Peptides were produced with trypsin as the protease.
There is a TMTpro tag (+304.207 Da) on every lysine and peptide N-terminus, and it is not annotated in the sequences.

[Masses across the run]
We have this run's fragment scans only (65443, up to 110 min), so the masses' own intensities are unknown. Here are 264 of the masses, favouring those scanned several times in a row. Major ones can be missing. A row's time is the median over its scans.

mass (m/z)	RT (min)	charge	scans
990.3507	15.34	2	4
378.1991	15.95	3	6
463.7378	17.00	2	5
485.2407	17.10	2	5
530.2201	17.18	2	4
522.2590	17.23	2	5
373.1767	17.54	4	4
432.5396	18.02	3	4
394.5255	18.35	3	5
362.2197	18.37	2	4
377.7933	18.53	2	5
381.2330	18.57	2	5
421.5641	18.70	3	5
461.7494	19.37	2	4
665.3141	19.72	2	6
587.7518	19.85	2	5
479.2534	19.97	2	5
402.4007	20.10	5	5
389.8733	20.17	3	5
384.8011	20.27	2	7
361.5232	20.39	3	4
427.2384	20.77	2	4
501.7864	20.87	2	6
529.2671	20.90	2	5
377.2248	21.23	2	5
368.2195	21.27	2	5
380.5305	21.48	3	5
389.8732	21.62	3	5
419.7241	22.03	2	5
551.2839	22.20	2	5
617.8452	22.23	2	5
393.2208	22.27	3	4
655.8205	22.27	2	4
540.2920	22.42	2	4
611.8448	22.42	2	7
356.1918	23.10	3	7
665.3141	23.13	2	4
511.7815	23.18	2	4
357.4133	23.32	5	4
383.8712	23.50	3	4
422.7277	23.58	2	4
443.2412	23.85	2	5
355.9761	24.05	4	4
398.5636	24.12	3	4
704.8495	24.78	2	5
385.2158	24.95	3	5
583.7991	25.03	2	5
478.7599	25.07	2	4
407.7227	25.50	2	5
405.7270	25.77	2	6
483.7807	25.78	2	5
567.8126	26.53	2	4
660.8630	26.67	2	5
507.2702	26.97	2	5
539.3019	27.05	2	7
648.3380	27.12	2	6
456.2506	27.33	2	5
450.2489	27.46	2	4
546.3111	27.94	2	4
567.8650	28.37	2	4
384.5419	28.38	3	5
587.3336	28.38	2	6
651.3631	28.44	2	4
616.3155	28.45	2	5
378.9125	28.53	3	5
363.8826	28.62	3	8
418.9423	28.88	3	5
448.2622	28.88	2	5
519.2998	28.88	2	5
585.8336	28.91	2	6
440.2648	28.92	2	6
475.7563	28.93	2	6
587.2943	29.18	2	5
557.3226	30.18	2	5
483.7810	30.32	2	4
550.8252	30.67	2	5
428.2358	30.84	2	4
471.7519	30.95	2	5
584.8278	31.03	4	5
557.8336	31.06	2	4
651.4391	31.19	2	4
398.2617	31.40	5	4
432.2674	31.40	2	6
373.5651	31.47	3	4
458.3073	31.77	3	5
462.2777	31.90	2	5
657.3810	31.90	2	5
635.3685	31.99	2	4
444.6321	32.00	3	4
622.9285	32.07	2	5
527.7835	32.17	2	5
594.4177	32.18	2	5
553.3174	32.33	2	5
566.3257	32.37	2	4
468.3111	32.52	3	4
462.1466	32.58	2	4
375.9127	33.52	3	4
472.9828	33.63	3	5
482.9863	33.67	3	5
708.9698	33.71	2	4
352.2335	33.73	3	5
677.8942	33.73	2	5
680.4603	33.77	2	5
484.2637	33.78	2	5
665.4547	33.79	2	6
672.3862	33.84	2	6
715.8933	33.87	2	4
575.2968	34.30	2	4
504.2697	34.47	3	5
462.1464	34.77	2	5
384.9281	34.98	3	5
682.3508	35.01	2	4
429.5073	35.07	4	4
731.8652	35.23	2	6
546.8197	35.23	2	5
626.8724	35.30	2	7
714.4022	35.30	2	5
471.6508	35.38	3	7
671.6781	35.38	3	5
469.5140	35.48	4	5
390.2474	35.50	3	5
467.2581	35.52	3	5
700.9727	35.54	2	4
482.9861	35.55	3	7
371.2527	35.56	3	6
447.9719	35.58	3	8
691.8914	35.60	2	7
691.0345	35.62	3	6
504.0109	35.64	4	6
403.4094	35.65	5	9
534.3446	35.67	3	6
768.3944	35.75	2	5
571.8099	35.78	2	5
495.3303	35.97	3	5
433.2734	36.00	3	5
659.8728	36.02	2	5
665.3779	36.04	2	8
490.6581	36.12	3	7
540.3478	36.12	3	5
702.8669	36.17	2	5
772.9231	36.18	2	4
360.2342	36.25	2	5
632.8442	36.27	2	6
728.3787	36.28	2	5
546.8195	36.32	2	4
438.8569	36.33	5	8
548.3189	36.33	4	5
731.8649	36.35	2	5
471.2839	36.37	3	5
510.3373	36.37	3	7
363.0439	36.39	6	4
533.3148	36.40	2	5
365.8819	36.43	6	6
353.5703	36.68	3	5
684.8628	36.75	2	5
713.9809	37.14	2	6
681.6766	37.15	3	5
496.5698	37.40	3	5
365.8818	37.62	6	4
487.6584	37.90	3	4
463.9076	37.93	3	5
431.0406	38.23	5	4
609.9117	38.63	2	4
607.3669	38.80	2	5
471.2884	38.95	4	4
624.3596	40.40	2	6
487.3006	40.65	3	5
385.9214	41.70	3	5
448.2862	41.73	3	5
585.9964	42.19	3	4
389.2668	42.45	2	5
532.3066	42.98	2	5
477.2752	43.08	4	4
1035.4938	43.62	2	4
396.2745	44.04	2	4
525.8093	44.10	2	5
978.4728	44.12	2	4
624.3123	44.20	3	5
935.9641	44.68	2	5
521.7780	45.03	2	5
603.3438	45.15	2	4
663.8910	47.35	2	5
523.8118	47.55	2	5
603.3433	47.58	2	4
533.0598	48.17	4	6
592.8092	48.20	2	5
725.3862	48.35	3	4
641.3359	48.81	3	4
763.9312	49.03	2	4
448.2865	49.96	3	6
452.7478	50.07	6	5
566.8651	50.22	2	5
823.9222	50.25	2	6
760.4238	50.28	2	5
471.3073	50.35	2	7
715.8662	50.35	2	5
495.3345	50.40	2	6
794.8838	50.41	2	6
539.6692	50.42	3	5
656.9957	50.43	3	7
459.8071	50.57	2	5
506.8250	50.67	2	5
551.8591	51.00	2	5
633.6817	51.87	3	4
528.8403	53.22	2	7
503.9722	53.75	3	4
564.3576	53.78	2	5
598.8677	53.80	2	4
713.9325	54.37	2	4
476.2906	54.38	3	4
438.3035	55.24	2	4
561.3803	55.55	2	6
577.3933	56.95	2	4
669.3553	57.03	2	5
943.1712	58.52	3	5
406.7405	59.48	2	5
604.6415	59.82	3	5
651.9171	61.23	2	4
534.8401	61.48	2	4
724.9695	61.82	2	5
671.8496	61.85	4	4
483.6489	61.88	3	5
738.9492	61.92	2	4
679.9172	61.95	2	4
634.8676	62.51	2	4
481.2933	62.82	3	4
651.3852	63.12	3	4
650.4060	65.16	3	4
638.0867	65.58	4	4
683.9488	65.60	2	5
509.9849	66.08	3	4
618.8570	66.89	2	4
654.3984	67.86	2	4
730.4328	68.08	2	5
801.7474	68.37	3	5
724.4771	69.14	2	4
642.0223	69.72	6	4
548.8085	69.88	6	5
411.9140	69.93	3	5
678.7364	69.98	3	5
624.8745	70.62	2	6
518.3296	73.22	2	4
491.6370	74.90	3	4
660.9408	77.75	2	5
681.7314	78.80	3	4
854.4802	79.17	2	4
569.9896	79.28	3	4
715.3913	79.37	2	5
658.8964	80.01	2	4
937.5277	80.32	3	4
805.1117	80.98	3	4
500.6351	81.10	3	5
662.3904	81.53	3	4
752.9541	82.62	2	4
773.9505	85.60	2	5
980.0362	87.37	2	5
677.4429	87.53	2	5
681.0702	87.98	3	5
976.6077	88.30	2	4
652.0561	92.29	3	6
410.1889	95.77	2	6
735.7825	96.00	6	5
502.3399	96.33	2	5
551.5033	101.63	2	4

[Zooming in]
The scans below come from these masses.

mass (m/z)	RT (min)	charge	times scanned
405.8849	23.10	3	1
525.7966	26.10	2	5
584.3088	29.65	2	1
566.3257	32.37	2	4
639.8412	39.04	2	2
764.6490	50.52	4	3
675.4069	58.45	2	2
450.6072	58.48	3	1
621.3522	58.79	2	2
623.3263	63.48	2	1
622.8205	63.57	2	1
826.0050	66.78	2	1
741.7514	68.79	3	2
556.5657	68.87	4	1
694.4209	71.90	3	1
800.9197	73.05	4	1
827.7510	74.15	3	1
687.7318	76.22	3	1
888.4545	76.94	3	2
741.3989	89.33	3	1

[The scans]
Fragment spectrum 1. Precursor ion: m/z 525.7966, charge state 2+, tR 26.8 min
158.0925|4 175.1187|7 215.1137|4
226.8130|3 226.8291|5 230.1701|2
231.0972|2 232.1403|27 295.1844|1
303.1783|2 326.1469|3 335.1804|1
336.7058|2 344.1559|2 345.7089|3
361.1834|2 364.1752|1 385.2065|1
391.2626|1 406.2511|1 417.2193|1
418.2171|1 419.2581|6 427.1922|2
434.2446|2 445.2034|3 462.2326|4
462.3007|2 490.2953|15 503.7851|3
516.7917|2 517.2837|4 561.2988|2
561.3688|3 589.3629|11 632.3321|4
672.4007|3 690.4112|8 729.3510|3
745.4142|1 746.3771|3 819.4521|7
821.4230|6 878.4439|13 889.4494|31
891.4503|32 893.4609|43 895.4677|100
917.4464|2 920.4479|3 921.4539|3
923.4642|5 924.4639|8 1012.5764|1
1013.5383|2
Fragment annotation:
| m/z | ion |
|---|---|
| 175.1187 | y1+ +R |
| 232.1403 | y2+ +G |
| 361.1834 | y3+ +E |
| 462.2326 | y4+ +T |
| 561.2988 | y5+ +V |
| 632.3321 | y6+ +A |
| 419.2581 | b1+ +N |
| 490.2953 | b2+ +A |
| 589.3629 | b3+ +V |
| 690.4112 | b4+ +T |
| 819.4521 | b5+ +E |
| 158.0925 | y1-NH3+ |
| 215.1137 | y2-NH3+ |
| 344.1559 | y3-NH3+ |
| 445.2034 | y4-NH3+ |
| 672.4007 | b4-H2O+ |
| 391.2626 | a1+ |
| 462.3007 | a2+ |
| 561.3688 | a3+ |
| 516.7917 | precursor-H2O++ |
| 517.2837 | precursor-NH3++ |
Potential peptides:
#1 NAVTEGR: 99%

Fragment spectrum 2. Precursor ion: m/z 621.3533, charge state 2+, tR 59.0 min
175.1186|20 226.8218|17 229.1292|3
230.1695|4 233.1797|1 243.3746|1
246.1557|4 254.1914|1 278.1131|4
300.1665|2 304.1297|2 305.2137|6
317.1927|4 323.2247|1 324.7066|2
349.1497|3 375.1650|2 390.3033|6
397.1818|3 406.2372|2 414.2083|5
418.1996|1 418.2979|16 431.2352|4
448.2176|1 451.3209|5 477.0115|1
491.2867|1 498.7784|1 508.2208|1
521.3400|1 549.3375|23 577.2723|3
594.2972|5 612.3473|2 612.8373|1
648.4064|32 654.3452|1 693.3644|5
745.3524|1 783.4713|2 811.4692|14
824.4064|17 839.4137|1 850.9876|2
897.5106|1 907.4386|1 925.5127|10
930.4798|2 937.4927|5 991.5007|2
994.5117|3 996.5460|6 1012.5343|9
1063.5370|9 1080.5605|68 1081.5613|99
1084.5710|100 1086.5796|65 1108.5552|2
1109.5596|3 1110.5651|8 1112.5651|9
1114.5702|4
Fragment annotation:
| m/z | ion |
|---|---|
| 175.1186 | y1+ +R |
| 246.1557 | y2+ +A |
| 317.1927 | y3+ +A |
| 431.2352 | y4+ +N |
| 594.2972 | y5+ +Y |
| 693.3644 | y6+ +V |
| 824.4064 | y7+ +M |
| 418.2979 | b1+ +L |
| 549.3375 | b2+ +M |
| 648.4064 | b3+ +V |
| 811.4692 | b4+ +Y |
| 925.5127 | b5+ +N |
| 996.5460 | b6+ +A |
| 229.1292 | y2-NH3+ |
| 300.1665 | y3-NH3+ |
| 414.2083 | y4-NH3+ |
| 577.2723 | y5-NH3+ |
| 390.3033 | a1+ |
| 521.3400 | a2+ |
| 783.4713 | a4+ |
| 897.5106 | a5+ |
| 612.3473 | precursor-H2O++ |
| 612.8373 | precursor-NH3++ |
| 349.1497 | internal YNA |
| 448.2176 | internal VYNA |
| 508.2208 | internal MVYN |
| 305.2137 | tag ion |
Potential peptides:
#1 LMVYNAAR: 99%

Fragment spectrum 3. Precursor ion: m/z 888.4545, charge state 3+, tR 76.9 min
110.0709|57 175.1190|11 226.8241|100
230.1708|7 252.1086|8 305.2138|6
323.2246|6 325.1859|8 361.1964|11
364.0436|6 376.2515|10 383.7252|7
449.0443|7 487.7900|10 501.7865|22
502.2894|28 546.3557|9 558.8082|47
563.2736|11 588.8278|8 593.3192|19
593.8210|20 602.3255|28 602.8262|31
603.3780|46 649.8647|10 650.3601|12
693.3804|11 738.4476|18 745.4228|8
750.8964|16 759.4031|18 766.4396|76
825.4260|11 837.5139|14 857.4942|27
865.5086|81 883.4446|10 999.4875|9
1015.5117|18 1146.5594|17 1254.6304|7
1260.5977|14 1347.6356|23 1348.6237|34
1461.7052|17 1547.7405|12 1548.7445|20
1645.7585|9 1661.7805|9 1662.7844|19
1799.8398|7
Fragment annotation:
| m/z | ion |
|---|---|
| 175.1190 | y1+ +R |
| 361.1964 | y2+ +W |
| 563.2736 | y4+ +AM |
| 1015.5117 | y8+ |
| 1146.5594 | y9+ +M |
| 1260.5977 | y10+ +N |
| 1347.6356 | y11+ +S |
| 1547.7405 | y13+ +SL |
| 1661.7805 | y14+ +N |
| 376.2515 | b1+ +A |
| 546.3557 | b3+ +GL |
| 603.3780 | b4+ +G |
| 766.4396 | b5+ +Y |
| 865.5086 | b6+ +V |
| 501.7865 | b7++ +H |
| 558.8082 | b8++ +N |
| 602.3255 | b9++ +S |
| 759.4031 | b12++ +LSN |
| 593.3192 | b9-H2O++ |
| 649.8647 | b10-H2O++ |
| 650.3601 | b10-NH3++ |
| 693.3804 | b11-H2O++ |
| 750.8964 | b12-NH3++ |
| 738.4476 | a5+ |
| 837.5139 | a6+ |
| 252.1086 | internal HN |
| 325.1859 | internal PQV |
| 110.0709 | immonium H |
| 305.2138 | tag ion |
| 502.2894 | b7++ iso1 |
| 593.8210 | b9-H2O++ iso1 |
| 602.8262 | b9++ iso1 |
| 1548.7445 | y13+ iso1 |
Potential peptides:
#1 AGLGYVHNSLSNMQPQVAMWR: 99%

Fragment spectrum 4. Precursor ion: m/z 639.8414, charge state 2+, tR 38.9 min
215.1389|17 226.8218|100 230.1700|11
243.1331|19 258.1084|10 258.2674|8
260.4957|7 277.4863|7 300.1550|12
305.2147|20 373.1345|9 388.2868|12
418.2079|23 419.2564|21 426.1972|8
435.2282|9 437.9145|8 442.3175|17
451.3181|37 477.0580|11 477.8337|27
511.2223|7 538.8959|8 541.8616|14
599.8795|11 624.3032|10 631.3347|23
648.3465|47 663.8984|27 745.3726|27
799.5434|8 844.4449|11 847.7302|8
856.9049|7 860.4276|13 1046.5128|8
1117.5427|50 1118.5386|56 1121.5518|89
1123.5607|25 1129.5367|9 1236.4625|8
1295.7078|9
Fragment annotation:
| m/z | ion |
|---|---|
| 435.2282 | y3+ +PYR |
| 648.3465 | y5+ +NV |
| 860.4276 | y7+ +PD |
| 419.2564 | b1+ +N |
| 631.3347 | b3+ +PD |
| 745.3726 | b4+ +N |
| 844.4449 | b5+ +V |
| 418.2079 | y3-NH3+ |
| 426.1972 | internal PDNV |
| 305.2147 | tag ion |
Potential peptides:
#1 NPDNVPYR: 25%
#2 another sequence or form: 75%

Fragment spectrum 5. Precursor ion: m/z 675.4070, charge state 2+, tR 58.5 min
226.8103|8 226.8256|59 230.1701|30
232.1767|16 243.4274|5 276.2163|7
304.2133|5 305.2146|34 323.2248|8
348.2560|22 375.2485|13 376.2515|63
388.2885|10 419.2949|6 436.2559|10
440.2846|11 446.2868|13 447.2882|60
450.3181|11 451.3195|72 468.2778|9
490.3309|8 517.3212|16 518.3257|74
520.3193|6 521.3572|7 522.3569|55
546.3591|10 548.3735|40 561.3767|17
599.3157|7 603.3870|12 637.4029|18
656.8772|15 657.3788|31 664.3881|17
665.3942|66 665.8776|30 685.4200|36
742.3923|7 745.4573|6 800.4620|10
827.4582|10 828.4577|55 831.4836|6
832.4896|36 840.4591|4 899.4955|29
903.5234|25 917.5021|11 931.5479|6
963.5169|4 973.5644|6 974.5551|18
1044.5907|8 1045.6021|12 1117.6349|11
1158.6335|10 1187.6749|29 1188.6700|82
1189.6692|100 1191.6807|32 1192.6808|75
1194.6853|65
Fragment annotation:
| m/z | ion |
|---|---|
| 451.3195 | y1+ +K |
| 522.3569 | y2+ +A |
| 685.4200 | y3+ +Y |
| 832.4896 | y4+ +F |
| 903.5234 | y5+ +A |
| 974.5551 | y6+ +A |
| 376.2515 | b1+ +A |
| 447.2882 | b2+ +A |
| 518.3257 | b3+ +A |
| 665.3942 | b4+ +F |
| 828.4577 | b5+ +Y |
| 899.4955 | b6+ +A |
| 348.2560 | a1+ |
| 419.2949 | a2+ |
| 490.3309 | a3+ |
| 637.4029 | a4+ |
| 800.4620 | a5+ |
| 305.2146 | tag ion |
Potential peptides:
#1 AAAFYAK: 99%

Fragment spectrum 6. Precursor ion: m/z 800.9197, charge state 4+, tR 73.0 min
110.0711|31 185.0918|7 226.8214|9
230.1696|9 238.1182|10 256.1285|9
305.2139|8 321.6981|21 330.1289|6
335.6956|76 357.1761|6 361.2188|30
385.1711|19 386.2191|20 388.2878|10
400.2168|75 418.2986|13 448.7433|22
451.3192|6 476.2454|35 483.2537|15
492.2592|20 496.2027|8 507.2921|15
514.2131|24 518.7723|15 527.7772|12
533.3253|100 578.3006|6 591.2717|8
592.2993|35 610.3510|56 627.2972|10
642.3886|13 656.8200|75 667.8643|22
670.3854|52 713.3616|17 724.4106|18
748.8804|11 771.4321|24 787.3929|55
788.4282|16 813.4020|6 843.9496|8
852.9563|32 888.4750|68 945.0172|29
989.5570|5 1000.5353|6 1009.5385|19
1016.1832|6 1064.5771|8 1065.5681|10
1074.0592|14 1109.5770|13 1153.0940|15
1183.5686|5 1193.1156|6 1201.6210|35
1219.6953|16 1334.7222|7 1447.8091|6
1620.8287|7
Fragment annotation:
| m/z | ion |
|---|---|
| 361.2188 | y3+ +VSR |
| 476.2454 | y4+ +D |
| 591.2717 | y5+ +D |
| 787.3929 | y7+ +PV |
| 1219.6953 | y8+ +K |
| 610.3510 | y8++ |
| 1334.7222 | y9+ +D |
| 667.8643 | y9++ |
| 1447.8091 | y10+ +L |
| 724.4106 | y10++ |
| 788.4282 | y11++ +Q |
| 852.9563 | y12++ +E |
| 888.4750 | y13++ +A |
| 945.0172 | y14++ +I |
| 1009.5385 | y15++ +E |
| 1074.0592 | y16++ +E |
| 1109.5770 | y17++ +A |
| 1153.0940 | y18++ +S |
| 1201.6210 | y19++ +P |
| 418.2986 | b1+ +L |
| 533.3253 | b2+ +D |
| 670.3854 | b3+ +H |
| 335.6956 | b3++ |
| 400.2168 | b4++ +E |
| 448.7433 | b5++ +P |
| 492.2592 | b6++ +S |
| 527.7772 | b7++ +A |
| 592.2993 | b8++ +E |
| 656.8200 | b9++ +E |
| 713.3616 | b10++ +I |
| 748.8804 | b11++ +A |
| 813.4020 | b12++ +E |
| 843.9496 | y12-H2O++ |
| 1000.5353 | y15-H2O++ |
| 1193.1156 | y19-NH3++ |
| 483.2537 | b6-H2O++ |
| 518.7723 | b7-H2O++ |
| 642.3886 | a3+ |
| 185.0918 | internal PS |
| 238.1182 | internal PSA-H2O |
| 256.1285 | internal PSA |
| 330.1289 | internal AEE |
| 357.1761 | internal QLD |
| 385.1711 | internal EPSA |
| 514.2131 | internal PSAEE |
| 627.2972 | internal PSAEEI |
| 110.0711 | immonium H |
| 305.2139 | tag ion |
Potential peptides:
#1 LDHEPSAEEIAEQLDKPVDDVSR: 99%

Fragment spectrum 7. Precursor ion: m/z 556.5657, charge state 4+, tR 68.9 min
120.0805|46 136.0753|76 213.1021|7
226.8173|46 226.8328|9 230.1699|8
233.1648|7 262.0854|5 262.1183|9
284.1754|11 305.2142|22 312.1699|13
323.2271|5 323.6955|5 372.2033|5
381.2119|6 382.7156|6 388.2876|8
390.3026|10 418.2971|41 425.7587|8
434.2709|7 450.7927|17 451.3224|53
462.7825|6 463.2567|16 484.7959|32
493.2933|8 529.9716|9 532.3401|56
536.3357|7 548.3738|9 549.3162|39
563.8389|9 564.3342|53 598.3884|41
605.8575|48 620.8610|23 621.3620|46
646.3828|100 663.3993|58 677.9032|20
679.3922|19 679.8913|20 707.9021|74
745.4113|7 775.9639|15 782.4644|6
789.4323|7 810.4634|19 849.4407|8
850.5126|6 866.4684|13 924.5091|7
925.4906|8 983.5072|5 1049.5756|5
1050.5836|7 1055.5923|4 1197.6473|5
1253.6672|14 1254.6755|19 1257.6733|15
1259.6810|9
Fragment annotation:
| m/z | ion |
|---|---|
| 451.3224 | y1+ +K |
| 434.2709 | y4++ +PYR |
| 484.7959 | y5++ +T |
| 549.3162 | y6++ +E |
| 605.8575 | y7++ +I |
| 679.3922 | y8++ +F |
| 707.9021 | y9++ +G |
| 789.4323 | y10++ +Y |
| 418.2971 | b1+ +I |
| 532.3401 | b2+ +N |
| 646.3828 | b3+ +N |
| 866.4684 | b5+ +YG |
| 850.5126 | y4-NH3+ |
| 425.7587 | y4-NH3++ |
| 849.4407 | b5-NH3+ |
| 390.3026 | a1+ |
| 120.0805 | immonium F |
| 136.0753 | immonium Y |
| 305.2142 | tag ion |
| 679.8913 | y8++ iso1 |
Potential peptides:
#1 INNYGFIETPYRK: 99%

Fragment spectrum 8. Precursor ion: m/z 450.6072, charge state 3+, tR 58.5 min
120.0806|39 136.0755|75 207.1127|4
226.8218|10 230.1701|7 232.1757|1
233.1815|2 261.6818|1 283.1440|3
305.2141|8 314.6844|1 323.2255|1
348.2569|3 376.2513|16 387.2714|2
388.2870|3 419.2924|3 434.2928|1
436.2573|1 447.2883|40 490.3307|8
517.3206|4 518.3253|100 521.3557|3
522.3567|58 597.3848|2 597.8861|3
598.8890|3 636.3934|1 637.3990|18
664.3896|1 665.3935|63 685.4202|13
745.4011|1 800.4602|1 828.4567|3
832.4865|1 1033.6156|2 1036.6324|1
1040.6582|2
Same neutral mass as scan 5, at another charge and at about the same time. Recurring here: scan 5's b1+, b2+, b3+, b4+, b5+, y2+, y3+ and y4+.
Fragment annotation:
| m/z | ion |
|---|---|
| 522.3567 | y2+ +AK |
| 261.6818 | y2++ |
| 685.4202 | y3+ +Y |
| 832.4865 | y4+ +F |
| 376.2513 | b1+ +A |
| 447.2883 | b2+ +A |
| 518.3253 | b3+ +A |
| 665.3935 | b4+ +F |
| 828.4567 | b5+ +Y |
| 434.2928 | y1-NH3+ |
| 348.2569 | a1+ |
| 419.2924 | a2+ |
| 490.3307 | a3+ |
| 637.3990 | a4+ |
| 800.4602 | a5+ |
| 120.0806 | immonium F |
| 136.0755 | immonium Y |
| 305.2141 | tag ion |
Potential peptides:
#1 AAAFYAK: 98%

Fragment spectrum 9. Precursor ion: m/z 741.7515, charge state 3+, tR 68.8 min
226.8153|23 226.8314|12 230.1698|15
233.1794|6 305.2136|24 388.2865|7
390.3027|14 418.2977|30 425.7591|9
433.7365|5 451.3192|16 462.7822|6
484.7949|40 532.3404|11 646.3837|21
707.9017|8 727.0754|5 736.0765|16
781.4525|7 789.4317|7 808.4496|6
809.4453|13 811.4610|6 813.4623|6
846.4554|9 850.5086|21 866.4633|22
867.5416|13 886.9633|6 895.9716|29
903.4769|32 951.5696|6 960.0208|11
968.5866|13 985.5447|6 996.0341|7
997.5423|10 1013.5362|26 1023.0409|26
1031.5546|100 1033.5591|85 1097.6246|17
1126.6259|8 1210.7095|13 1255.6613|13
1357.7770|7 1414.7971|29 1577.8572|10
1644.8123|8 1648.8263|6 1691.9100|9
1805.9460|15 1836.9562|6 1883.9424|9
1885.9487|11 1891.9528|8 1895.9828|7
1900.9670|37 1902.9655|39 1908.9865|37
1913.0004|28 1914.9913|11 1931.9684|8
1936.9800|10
The same neutral mass as scan 7, at another charge and at about the same time. Recurring here: that scan's b1+, b2+, b3+, b5+, y1+, y5++, y9++ and y10++.
Fragment annotation:
| m/z | ion |
|---|---|
| 451.3192 | y1+ +K |
| 867.5416 | y4+ +PYR |
| 968.5866 | y5+ +T |
| 484.7949 | y5++ |
| 1097.6246 | y6+ +E |
| 1210.7095 | y7+ +I |
| 1357.7770 | y8+ +F |
| 1414.7971 | y9+ +G |
| 707.9017 | y9++ |
| 1577.8572 | y10+ +Y |
| 789.4317 | y10++ |
| 1691.9100 | y11+ +N |
| 846.4554 | y11++ |
| 1805.9460 | y12+ +N |
| 903.4769 | y12++ |
| 418.2977 | b1+ +I |
| 532.3404 | b2+ +N |
| 646.3837 | b3+ +N |
| 809.4453 | b4+ +Y |
| 866.4633 | b5+ +G |
| 1013.5362 | b6+ +F |
| 1126.6259 | b7+ +I |
| 1255.6613 | b8+ +E |
| 886.9633 | b12++ |
| 850.5086 | y4-NH3+ |
| 425.7591 | y4-NH3++ |
| 390.3027 | a1+ |
| 781.4525 | a4+ |
| 985.5447 | a6+ |
| 736.0765 | precursor-NH3+++ |
| 305.2136 | tag ion |
Potential peptides:
#1 INNYGFIETPYRK: 99%

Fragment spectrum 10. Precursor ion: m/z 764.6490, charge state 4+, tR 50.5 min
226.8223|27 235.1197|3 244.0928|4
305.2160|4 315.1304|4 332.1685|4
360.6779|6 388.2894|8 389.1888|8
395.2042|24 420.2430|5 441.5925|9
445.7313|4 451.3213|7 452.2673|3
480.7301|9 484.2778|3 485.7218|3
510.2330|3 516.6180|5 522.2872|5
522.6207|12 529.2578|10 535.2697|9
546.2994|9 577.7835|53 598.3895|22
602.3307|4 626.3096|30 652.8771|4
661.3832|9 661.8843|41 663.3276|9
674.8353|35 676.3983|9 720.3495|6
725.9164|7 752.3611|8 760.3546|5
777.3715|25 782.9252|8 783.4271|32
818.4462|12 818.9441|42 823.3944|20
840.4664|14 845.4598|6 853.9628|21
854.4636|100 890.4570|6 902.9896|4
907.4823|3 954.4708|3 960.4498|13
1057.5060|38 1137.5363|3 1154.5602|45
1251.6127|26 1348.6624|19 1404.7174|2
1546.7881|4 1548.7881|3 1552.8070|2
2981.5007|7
Fragment annotation:
| m/z | ion |
|---|---|
| 395.2042 | y3+ +GYR |
| 510.2330 | y4+ +D |
| 752.3611 | y6+ +IE |
| 823.3944 | y7+ +A |
| 960.4498 | y8+ +H |
| 480.7301 | y8++ |
| 1057.5060 | y9+ +P |
| 529.2578 | y9++ |
| 1154.5602 | y10+ +P |
| 577.7835 | y10++ |
| 1251.6127 | y11+ +P |
| 626.3096 | y11++ |
| 1348.6624 | y12+ +P |
| 674.8353 | y12++ |
| 420.2430 | b1+ +D |
| 535.2697 | b2+ +D |
| 663.3276 | b3+ +Q |
| 720.3495 | b4+ +G |
| 777.3715 | b5+ +G |
| 890.4570 | b6+ +L |
| 661.8843 | b7++ +K |
| 725.9164 | b8++ +Q |
| 783.4271 | b9++ +D |
| 818.9441 | b10++ +A |
| 854.4636 | b11++ +A |
| 902.9896 | b12++ +P |
| 1137.5363 | y10-NH3+ |
| 652.8771 | b7-H2O++ |
| 845.4598 | b11-H2O++ |
| 235.1197 | internal PH |
| 244.0928 | internal DQ |
| 315.1304 | internal QDA |
| 676.3983 | internal KQD |
| 305.2160 | tag ion |
Potential peptides:
#1 DDQGGLKQDAAPPPPHAIEDGYR: 99%

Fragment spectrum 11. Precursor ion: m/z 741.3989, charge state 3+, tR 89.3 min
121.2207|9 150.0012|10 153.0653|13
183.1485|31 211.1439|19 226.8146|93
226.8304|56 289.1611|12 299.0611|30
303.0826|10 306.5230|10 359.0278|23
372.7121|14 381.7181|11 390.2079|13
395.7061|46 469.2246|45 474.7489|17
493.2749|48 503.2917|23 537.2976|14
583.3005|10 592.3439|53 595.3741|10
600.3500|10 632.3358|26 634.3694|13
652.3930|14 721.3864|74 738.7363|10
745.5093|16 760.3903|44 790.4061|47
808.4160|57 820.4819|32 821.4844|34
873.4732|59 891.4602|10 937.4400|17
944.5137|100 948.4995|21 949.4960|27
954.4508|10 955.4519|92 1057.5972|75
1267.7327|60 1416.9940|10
Fragment annotation:
| m/z | ion |
|---|---|
| 289.1611 | y3+ +GGR |
| 390.2079 | y4+ +T |
| 503.2917 | y5+ +L |
| 632.3358 | y6+ +E |
| 760.3903 | y7+ +Q |
| 873.4732 | y8+ +L |
| 944.5137 | y9+ +A |
| 1057.5972 | y10+ +L |
| 1267.7327 | y12+ +PL |
| 634.3694 | y12++ |
| 493.2749 | b2+ +GM |
| 592.3439 | b3+ +V |
| 721.3864 | b4+ +E |
| 808.4160 | b5+ +S |
| 955.4519 | b6+ +M[Oxidation] |
| 790.4061 | b5-H2O+ |
| 937.4400 | b6-H2O+ |
| 183.1485 | internal PL-CO |
| 211.1439 | internal PL |
Potential peptides:
#1 GMVESM[Oxidation]PLLALQELTGGR: 99%
Probable co-eluting peptide: ADGTLADLLILPAGGSK (3+, m/z 740.77): y3+ 595.3741, y4+ 652.3930, y6+ 820.4819, b7+ 948.4995

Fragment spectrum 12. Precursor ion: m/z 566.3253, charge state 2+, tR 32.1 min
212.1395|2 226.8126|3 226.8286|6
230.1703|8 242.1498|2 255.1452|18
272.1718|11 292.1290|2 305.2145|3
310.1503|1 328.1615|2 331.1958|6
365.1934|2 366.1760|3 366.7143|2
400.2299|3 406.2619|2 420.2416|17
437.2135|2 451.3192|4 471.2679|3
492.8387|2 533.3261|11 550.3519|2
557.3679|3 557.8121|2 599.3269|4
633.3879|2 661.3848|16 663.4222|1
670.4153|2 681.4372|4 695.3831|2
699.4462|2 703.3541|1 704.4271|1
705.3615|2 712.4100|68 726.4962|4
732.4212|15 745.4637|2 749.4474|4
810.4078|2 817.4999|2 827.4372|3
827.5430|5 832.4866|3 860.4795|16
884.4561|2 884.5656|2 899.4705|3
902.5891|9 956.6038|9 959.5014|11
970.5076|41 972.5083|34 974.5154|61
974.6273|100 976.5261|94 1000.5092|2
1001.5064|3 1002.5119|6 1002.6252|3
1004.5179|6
Fragment annotation:
| m/z | ion |
|---|---|
| 272.1718 | y2+ +PR |
| 400.2299 | y3+ +Q |
| 471.2679 | y4+ +A |
| 599.3269 | y5+ +Q |
| 712.4100 | y6+ +I |
| 420.2416 | b1+ +D |
| 533.3261 | b2+ +I |
| 661.3848 | b3+ +Q |
| 732.4212 | b4+ +A |
| 860.4795 | b5+ +Q |
| 255.1452 | y2-NH3+ |
| 695.3831 | y6-NH3+ |
| 633.3879 | a3+ |
| 704.4271 | a4+ |
| 832.4866 | a5+ |
| 557.8121 | precursor-NH3++ |
| 328.1615 | internal QAQ |
| 305.2145 | tag ion |
Potential peptides:
#1 DIQAQPR: 99%

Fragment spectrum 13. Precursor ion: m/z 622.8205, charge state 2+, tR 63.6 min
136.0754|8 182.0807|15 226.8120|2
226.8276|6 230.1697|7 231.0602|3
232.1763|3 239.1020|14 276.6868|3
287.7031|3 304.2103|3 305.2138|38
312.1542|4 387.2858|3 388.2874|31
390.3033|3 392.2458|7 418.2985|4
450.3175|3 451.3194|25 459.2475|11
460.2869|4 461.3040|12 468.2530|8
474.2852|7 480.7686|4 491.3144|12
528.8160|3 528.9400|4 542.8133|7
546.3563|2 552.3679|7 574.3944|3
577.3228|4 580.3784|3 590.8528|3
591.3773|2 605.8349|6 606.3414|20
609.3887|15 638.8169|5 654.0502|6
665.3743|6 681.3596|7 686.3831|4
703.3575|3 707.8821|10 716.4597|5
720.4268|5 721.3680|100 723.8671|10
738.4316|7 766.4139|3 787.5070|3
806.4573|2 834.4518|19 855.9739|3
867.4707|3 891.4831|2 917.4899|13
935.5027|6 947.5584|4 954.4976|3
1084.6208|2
Fragment annotation:
| m/z | ion |
|---|---|
| 182.0807 | y1+ +Y |
| 239.1020 | y2+ +G |
| 392.2458 | b1+ +S |
| 491.3144 | b2+ +V |
| 606.3414 | b3+ +D |
| 721.3680 | b4+ +D |
| 834.4518 | b5+ +L |
| 935.5027 | b6+ +T |
| 703.3575 | b4-H2O+ |
| 917.4899 | b6-H2O+ |
| 806.4573 | a5+ |
| 136.0754 | immonium Y |
| 305.2138 | tag ion |
Potential peptides:
#1 SVDDLTAGY: 99%

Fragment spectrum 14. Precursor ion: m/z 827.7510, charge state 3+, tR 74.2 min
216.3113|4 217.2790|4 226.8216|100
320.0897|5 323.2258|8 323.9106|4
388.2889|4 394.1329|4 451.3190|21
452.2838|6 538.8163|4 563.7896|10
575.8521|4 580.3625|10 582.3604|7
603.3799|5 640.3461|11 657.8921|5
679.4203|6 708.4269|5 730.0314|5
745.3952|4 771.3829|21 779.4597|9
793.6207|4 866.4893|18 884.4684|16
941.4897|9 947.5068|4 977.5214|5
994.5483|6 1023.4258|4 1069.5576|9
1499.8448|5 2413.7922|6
Fragment annotation:
| m/z | ion |
|---|---|
| 451.3190 | y1+ +K |
| 580.3625 | y2+ +E |
| 708.4269 | y3+ +Q |
| 779.4597 | y4+ +A |
| 866.4893 | y5+ +S |
| 994.5483 | y6+ +Q |
| 452.2838 | b1+ +F |
| 640.3461 | b3+ +GM |
| 771.3829 | b4+ +M |
| 884.4684 | b5+ +L |
| 941.4897 | b6+ +G |
| 1069.5576 | b7+ +Q |
| 977.5214 | y6-NH3+ |
| 320.0897 | internal GM[Oxidation]D |
Potential peptides:
#1 FGMMLGQGM[Oxidation]DVQSAQEK: 99%

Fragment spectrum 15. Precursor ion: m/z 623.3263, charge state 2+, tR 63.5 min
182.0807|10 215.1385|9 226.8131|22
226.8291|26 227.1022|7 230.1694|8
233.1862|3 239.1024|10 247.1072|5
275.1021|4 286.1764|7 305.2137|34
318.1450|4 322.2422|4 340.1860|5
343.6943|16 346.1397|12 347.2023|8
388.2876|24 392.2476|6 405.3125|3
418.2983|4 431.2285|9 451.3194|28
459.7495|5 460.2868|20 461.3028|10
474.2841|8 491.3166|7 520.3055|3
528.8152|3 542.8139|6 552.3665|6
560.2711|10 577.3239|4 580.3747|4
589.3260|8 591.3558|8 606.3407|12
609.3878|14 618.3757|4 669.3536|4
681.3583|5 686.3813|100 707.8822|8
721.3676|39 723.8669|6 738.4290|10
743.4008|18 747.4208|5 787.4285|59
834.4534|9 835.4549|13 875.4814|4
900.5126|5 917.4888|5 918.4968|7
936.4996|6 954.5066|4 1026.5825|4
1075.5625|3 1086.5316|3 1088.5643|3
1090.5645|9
Fragment annotation:
| m/z | ion |
|---|---|
| 182.0807 | y1+ +Y |
| 239.1024 | y2+ +G |
| 392.2476 | b1+ +S |
| 491.3166 | b2+ +V |
| 606.3407 | b3+ +D |
| 721.3676 | b4+ +D |
| 834.4534 | b5+ +L |
| 917.4888 | b6-H2O+ |
| 305.2137 | tag ion |
| 835.4549 | b5+ iso1 |
| 918.4968 | b6-H2O+ iso1 |
Potential peptides:
#1 SVDDLTAGY picked at isotope +1: 80%
#2 another sequence or form: 20%

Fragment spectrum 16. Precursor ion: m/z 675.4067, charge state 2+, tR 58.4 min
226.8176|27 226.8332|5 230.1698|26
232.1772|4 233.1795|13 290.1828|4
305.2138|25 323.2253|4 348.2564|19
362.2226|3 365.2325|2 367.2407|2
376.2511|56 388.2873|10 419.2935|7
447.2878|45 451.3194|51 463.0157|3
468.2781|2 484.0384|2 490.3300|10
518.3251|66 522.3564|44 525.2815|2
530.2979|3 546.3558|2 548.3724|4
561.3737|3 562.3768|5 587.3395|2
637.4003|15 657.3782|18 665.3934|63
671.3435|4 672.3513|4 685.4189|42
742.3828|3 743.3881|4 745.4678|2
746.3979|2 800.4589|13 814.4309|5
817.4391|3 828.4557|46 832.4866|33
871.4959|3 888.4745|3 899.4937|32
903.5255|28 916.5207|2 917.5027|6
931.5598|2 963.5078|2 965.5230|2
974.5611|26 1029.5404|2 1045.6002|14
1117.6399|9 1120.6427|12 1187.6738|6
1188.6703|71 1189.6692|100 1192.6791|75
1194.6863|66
The same precursor as scan 5 and at about the same time. The peaks in common include scan 5's b5+, b6+, y1+, y2+, y3+, y4+, y5+ and y6+.
Fragment annotation:
| m/z | ion |
|---|---|
| 451.3194 | y1+ +K |
| 522.3564 | y2+ +A |
| 685.4189 | y3+ +Y |
| 832.4866 | y4+ +F |
| 903.5255 | y5+ +A |
| 974.5611 | y6+ +A |
| 376.2511 | b1+ +A |
| 447.2878 | b2+ +A |
| 518.3251 | b3+ +A |
| 665.3934 | b4+ +F |
| 828.4557 | b5+ +Y |
| 899.4937 | b6+ +A |
| 348.2564 | a1+ |
| 419.2935 | a2+ |
| 490.3300 | a3+ |
| 637.4003 | a4+ |
| 800.4589 | a5+ |
| 871.4959 | a6+ |
| 305.2138 | tag ion |
Potential peptides:
#1 AAAFYAK: 99%

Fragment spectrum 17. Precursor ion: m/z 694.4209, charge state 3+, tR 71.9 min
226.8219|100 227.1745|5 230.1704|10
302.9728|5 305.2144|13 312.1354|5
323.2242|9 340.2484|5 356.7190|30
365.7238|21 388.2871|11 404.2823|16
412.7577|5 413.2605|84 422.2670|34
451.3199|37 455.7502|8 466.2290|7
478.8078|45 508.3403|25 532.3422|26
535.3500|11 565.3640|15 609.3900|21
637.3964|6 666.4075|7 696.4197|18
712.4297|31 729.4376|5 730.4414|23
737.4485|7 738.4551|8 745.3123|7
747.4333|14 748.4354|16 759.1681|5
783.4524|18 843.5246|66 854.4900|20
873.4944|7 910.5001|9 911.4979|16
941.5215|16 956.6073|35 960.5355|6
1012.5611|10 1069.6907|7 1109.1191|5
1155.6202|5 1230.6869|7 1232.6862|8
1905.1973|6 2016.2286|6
Fragment annotation:
| m/z | ion |
|---|---|
| 451.3199 | y1+ +K |
| 508.3403 | y2+ +G |
| 609.3900 | y3+ +T |
| 696.4197 | y4+ +S |
| 783.4524 | y5+ +S |
| 854.4900 | y6+ +A |
| 941.5215 | y7+ +S |
| 1012.5611 | y8+ +A |
| 404.2823 | b1+ +V |
| 532.3422 | b2+ +Q |
| 730.4414 | b4+ +PT |
| 843.5246 | b5+ +I |
| 956.6073 | b6+ +I |
| 1069.6907 | b7+ +L |
| 712.4297 | b4-H2O+ |
| 305.2144 | tag ion |
Potential peptides:
#1 VQPTIILASASSTGK: 99%

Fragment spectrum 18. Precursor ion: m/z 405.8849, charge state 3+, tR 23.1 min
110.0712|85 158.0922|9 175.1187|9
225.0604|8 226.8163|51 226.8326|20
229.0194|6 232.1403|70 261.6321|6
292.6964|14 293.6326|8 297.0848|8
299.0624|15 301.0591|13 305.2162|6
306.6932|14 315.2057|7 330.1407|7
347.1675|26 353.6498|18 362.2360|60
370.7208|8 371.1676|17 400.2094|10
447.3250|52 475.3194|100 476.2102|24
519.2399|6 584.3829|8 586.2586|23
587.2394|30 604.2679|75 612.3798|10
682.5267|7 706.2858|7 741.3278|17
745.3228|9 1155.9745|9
Fragment annotation:
| m/z | ion |
|---|---|
| 175.1187 | y1+ +R |
| 232.1403 | y2+ +G |
| 347.1675 | y3+ +D |
| 476.2102 | y4+ +E |
| 604.2679 | y5+ +Q |
| 741.3278 | y6+ +H |
| 371.1676 | y6++ |
| 362.2360 | b1+ +G |
| 475.3194 | b2+ +L |
| 612.3798 | b3+ +H |
| 306.6932 | b3++ |
| 370.7208 | b4++ +Q |
| 158.0922 | y1-NH3+ |
| 330.1407 | y3-NH3+ |
| 586.2586 | y5-H2O+ |
| 587.2394 | y5-NH3+ |
| 293.6326 | y5-H2O++ |
| 447.3250 | a2+ |
| 584.3829 | a3+ |
| 400.2094 | precursor-NH3+++ |
| 110.0712 | immonium H |
| 305.2162 | tag ion |
Potential peptides:
#1 GLHQEDGR: 99%

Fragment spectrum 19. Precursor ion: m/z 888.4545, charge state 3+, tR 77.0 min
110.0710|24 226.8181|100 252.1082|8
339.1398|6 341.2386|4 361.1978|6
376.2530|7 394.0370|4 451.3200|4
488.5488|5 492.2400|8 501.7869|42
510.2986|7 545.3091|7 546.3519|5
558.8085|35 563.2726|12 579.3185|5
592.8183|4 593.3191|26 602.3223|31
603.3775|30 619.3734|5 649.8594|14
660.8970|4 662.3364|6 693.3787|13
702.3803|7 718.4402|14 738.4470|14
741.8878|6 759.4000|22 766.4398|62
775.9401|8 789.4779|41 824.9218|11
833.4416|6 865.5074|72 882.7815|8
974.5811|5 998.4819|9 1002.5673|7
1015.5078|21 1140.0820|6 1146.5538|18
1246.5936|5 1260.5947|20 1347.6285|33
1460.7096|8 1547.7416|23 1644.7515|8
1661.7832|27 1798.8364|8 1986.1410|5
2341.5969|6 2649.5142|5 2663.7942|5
The same precursor as scan 3 and at about the same time. Shared peaks include scan 3's y2+, y4+, y8+, y9+, y10+, y11+, y13+ and y14+.
Fragment annotation:
| m/z | ion |
|---|---|
| 361.1978 | y2+ +WR |
| 492.2400 | y3+ +M |
| 563.2726 | y4+ +A |
| 662.3364 | y5+ +V |
| 1015.5078 | y8+ +QPQ |
| 1146.5538 | y9+ +M |
| 1260.5947 | y10+ +N |
| 1347.6285 | y11+ +S |
| 1460.7096 | y12+ +L |
| 1547.7416 | y13+ +S |
| 1661.7832 | y14+ +N |
| 1798.8364 | y15+ +H |
| 376.2530 | b1+ +A |
| 546.3519 | b3+ +GL |
| 603.3775 | b4+ +G |
| 766.4398 | b5+ +Y |
| 865.5074 | b6+ +V |
| 1002.5673 | b7+ +H |
| 501.7869 | b7++ |
| 558.8085 | b8++ +N |
| 602.3223 | b9++ +S |
| 702.3803 | b11++ +LS |
| 759.4000 | b12++ +N |
| 824.9218 | b13++ +M |
| 998.4819 | y8-NH3+ |
| 1644.7515 | y14-NH3+ |
| 593.3191 | b9-H2O++ |
| 649.8594 | b10-H2O++ |
| 693.3787 | b11-H2O++ |
| 738.4470 | a5+ |
| 882.7815 | precursor-NH3+++ |
| 252.1082 | internal HN |
| 339.1398 | internal HNS |
| 110.0710 | immonium H |
Potential peptides:
#1 AGLGYVHNSLSNMQPQVAMWR: 99%

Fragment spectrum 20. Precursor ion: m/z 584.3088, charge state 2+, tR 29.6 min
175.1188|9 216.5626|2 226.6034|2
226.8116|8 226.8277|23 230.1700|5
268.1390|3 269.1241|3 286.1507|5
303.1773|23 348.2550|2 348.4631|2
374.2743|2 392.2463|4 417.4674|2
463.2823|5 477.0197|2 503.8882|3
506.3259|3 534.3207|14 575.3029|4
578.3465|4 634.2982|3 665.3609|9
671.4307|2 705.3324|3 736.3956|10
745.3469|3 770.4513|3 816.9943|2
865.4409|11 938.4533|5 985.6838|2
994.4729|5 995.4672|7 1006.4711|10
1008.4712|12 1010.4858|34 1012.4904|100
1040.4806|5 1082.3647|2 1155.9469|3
Fragment annotation:
| m/z | ion |
|---|---|
| 175.1188 | y1+ +R |
| 303.1773 | y2+ +Q |
| 634.2982 | y5+ +MAE |
| 705.3324 | y6+ +A |
| 392.2463 | b1+ +S |
| 463.2823 | b2+ +A |
| 534.3207 | b3+ +A |
| 665.3609 | b4+ +M |
| 736.3956 | b5+ +A |
| 865.4409 | b6+ +E |
| 286.1507 | y2-NH3+ |
| 506.3259 | a3+ |
| 575.3029 | precursor-H2O++ |
Potential peptides:
#1 SAAMAEQR: 99%

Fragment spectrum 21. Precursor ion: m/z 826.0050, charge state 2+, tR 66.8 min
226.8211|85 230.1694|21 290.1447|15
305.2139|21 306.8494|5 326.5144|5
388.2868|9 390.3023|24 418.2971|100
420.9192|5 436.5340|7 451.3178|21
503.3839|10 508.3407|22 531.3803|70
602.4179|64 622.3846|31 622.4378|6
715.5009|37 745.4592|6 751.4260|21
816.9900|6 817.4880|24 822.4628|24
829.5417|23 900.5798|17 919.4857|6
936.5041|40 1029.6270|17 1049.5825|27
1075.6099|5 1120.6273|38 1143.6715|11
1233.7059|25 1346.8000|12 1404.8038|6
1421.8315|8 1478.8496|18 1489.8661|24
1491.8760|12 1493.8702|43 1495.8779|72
Fragment annotation:
| m/z | ion |
|---|---|
| 451.3178 | y1+ +K |
| 508.3407 | y2+ +G |
| 622.3846 | y3+ +N |
| 751.4260 | y4+ +E |
| 822.4628 | y5+ +A |
| 936.5041 | y6+ +N |
| 1049.5825 | y7+ +I |
| 1120.6273 | y8+ +A |
| 1233.7059 | y9+ +I |
| 418.2971 | b1+ +L |
| 531.3803 | b2+ +I |
| 602.4179 | b3+ +A |
| 715.5009 | b4+ +I |
| 829.5417 | b5+ +N |
| 900.5798 | b6+ +A |
| 1029.6270 | b7+ +E |
| 1143.6715 | b8+ +N |
| 919.4857 | y6-NH3+ |
| 390.3023 | a1+ |
| 503.3839 | a2+ |
| 816.9900 | precursor-H2O++ |
| 817.4880 | precursor-NH3++ |
| 305.2139 | tag ion |
Potential peptides:
#1 LIAINAENGK: 99%

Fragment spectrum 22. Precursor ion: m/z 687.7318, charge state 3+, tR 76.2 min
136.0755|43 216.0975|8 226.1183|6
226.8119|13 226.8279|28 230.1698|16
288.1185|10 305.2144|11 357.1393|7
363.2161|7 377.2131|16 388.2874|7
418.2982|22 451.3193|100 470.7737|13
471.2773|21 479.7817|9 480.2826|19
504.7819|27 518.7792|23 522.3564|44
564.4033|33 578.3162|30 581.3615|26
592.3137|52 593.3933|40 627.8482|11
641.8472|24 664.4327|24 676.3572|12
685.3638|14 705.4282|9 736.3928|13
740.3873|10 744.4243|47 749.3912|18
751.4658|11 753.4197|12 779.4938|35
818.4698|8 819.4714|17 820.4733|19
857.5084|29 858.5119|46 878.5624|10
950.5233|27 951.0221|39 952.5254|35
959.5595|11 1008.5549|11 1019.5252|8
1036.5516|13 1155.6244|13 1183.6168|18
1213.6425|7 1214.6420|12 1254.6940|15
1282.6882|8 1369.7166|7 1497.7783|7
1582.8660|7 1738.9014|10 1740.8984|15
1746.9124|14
Fragment annotation:
| m/z | ion |
|---|---|
| 451.3193 | y1+ +K |
| 564.4033 | y2+ +I |
| 779.4938 | y4+ +SQ |
| 878.5624 | y5+ +V |
| 753.4197 | b3+ +RYE |
| 377.2131 | b3++ |
| 1036.5516 | b5+ +PW |
| 518.7792 | b5++ |
| 1183.6168 | b6+ +F |
| 592.3137 | b6++ |
| 1282.6882 | b7+ +V |
| 641.8472 | b7++ |
| 1369.7166 | b8+ +S |
| 685.3638 | b8++ |
| 1497.7783 | b9+ +Q |
| 749.3912 | b9++ |
| 1582.8660 | y10-H2O+ |
| 736.3928 | b3-NH3+ |
| 1019.5252 | b5-NH3+ |
| 676.3572 | b8-H2O++ |
| 740.3873 | b9-H2O++ |
| 1008.5549 | a5+ |
| 1155.6244 | a6+ |
| 1254.6940 | a7+ |
| 136.0755 | immonium Y |
| 305.2144 | tag ion |
Potential peptides:
#1 RYEPWFVSQIK: 99%

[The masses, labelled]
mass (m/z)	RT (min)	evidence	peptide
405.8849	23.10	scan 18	GLHQEDGR
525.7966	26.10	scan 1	NAVTEGR
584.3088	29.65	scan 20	SAAMAEQR
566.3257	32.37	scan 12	DIQAQPR
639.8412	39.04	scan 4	NPDNVPYR (only a guess)
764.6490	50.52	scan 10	DDQGGLKQDAAPPPPHAIEDGYR
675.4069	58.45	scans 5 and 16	AAAFYAK
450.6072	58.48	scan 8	AAAFYAK
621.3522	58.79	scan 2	LMVYNAAR
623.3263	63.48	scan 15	SVDDLTAGY picked at isotope +1 (uncertain)
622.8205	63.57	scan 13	SVDDLTAGY
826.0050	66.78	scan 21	LIAINAENGK
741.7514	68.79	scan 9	INNYGFIETPYRK
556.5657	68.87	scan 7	INNYGFIETPYRK
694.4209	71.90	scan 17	VQPTIILASASSTGK
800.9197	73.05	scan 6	LDHEPSAEEIAEQLDKPVDDVSR
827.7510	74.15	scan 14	FGMMLGQGM[Oxidation]DVQSAQEK
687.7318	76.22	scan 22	RYEPWFVSQIK
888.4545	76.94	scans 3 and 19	AGLGYVHNSLSNMQPQVAMWR
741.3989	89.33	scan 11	GMVESM[Oxidation]PLLALQELTGGR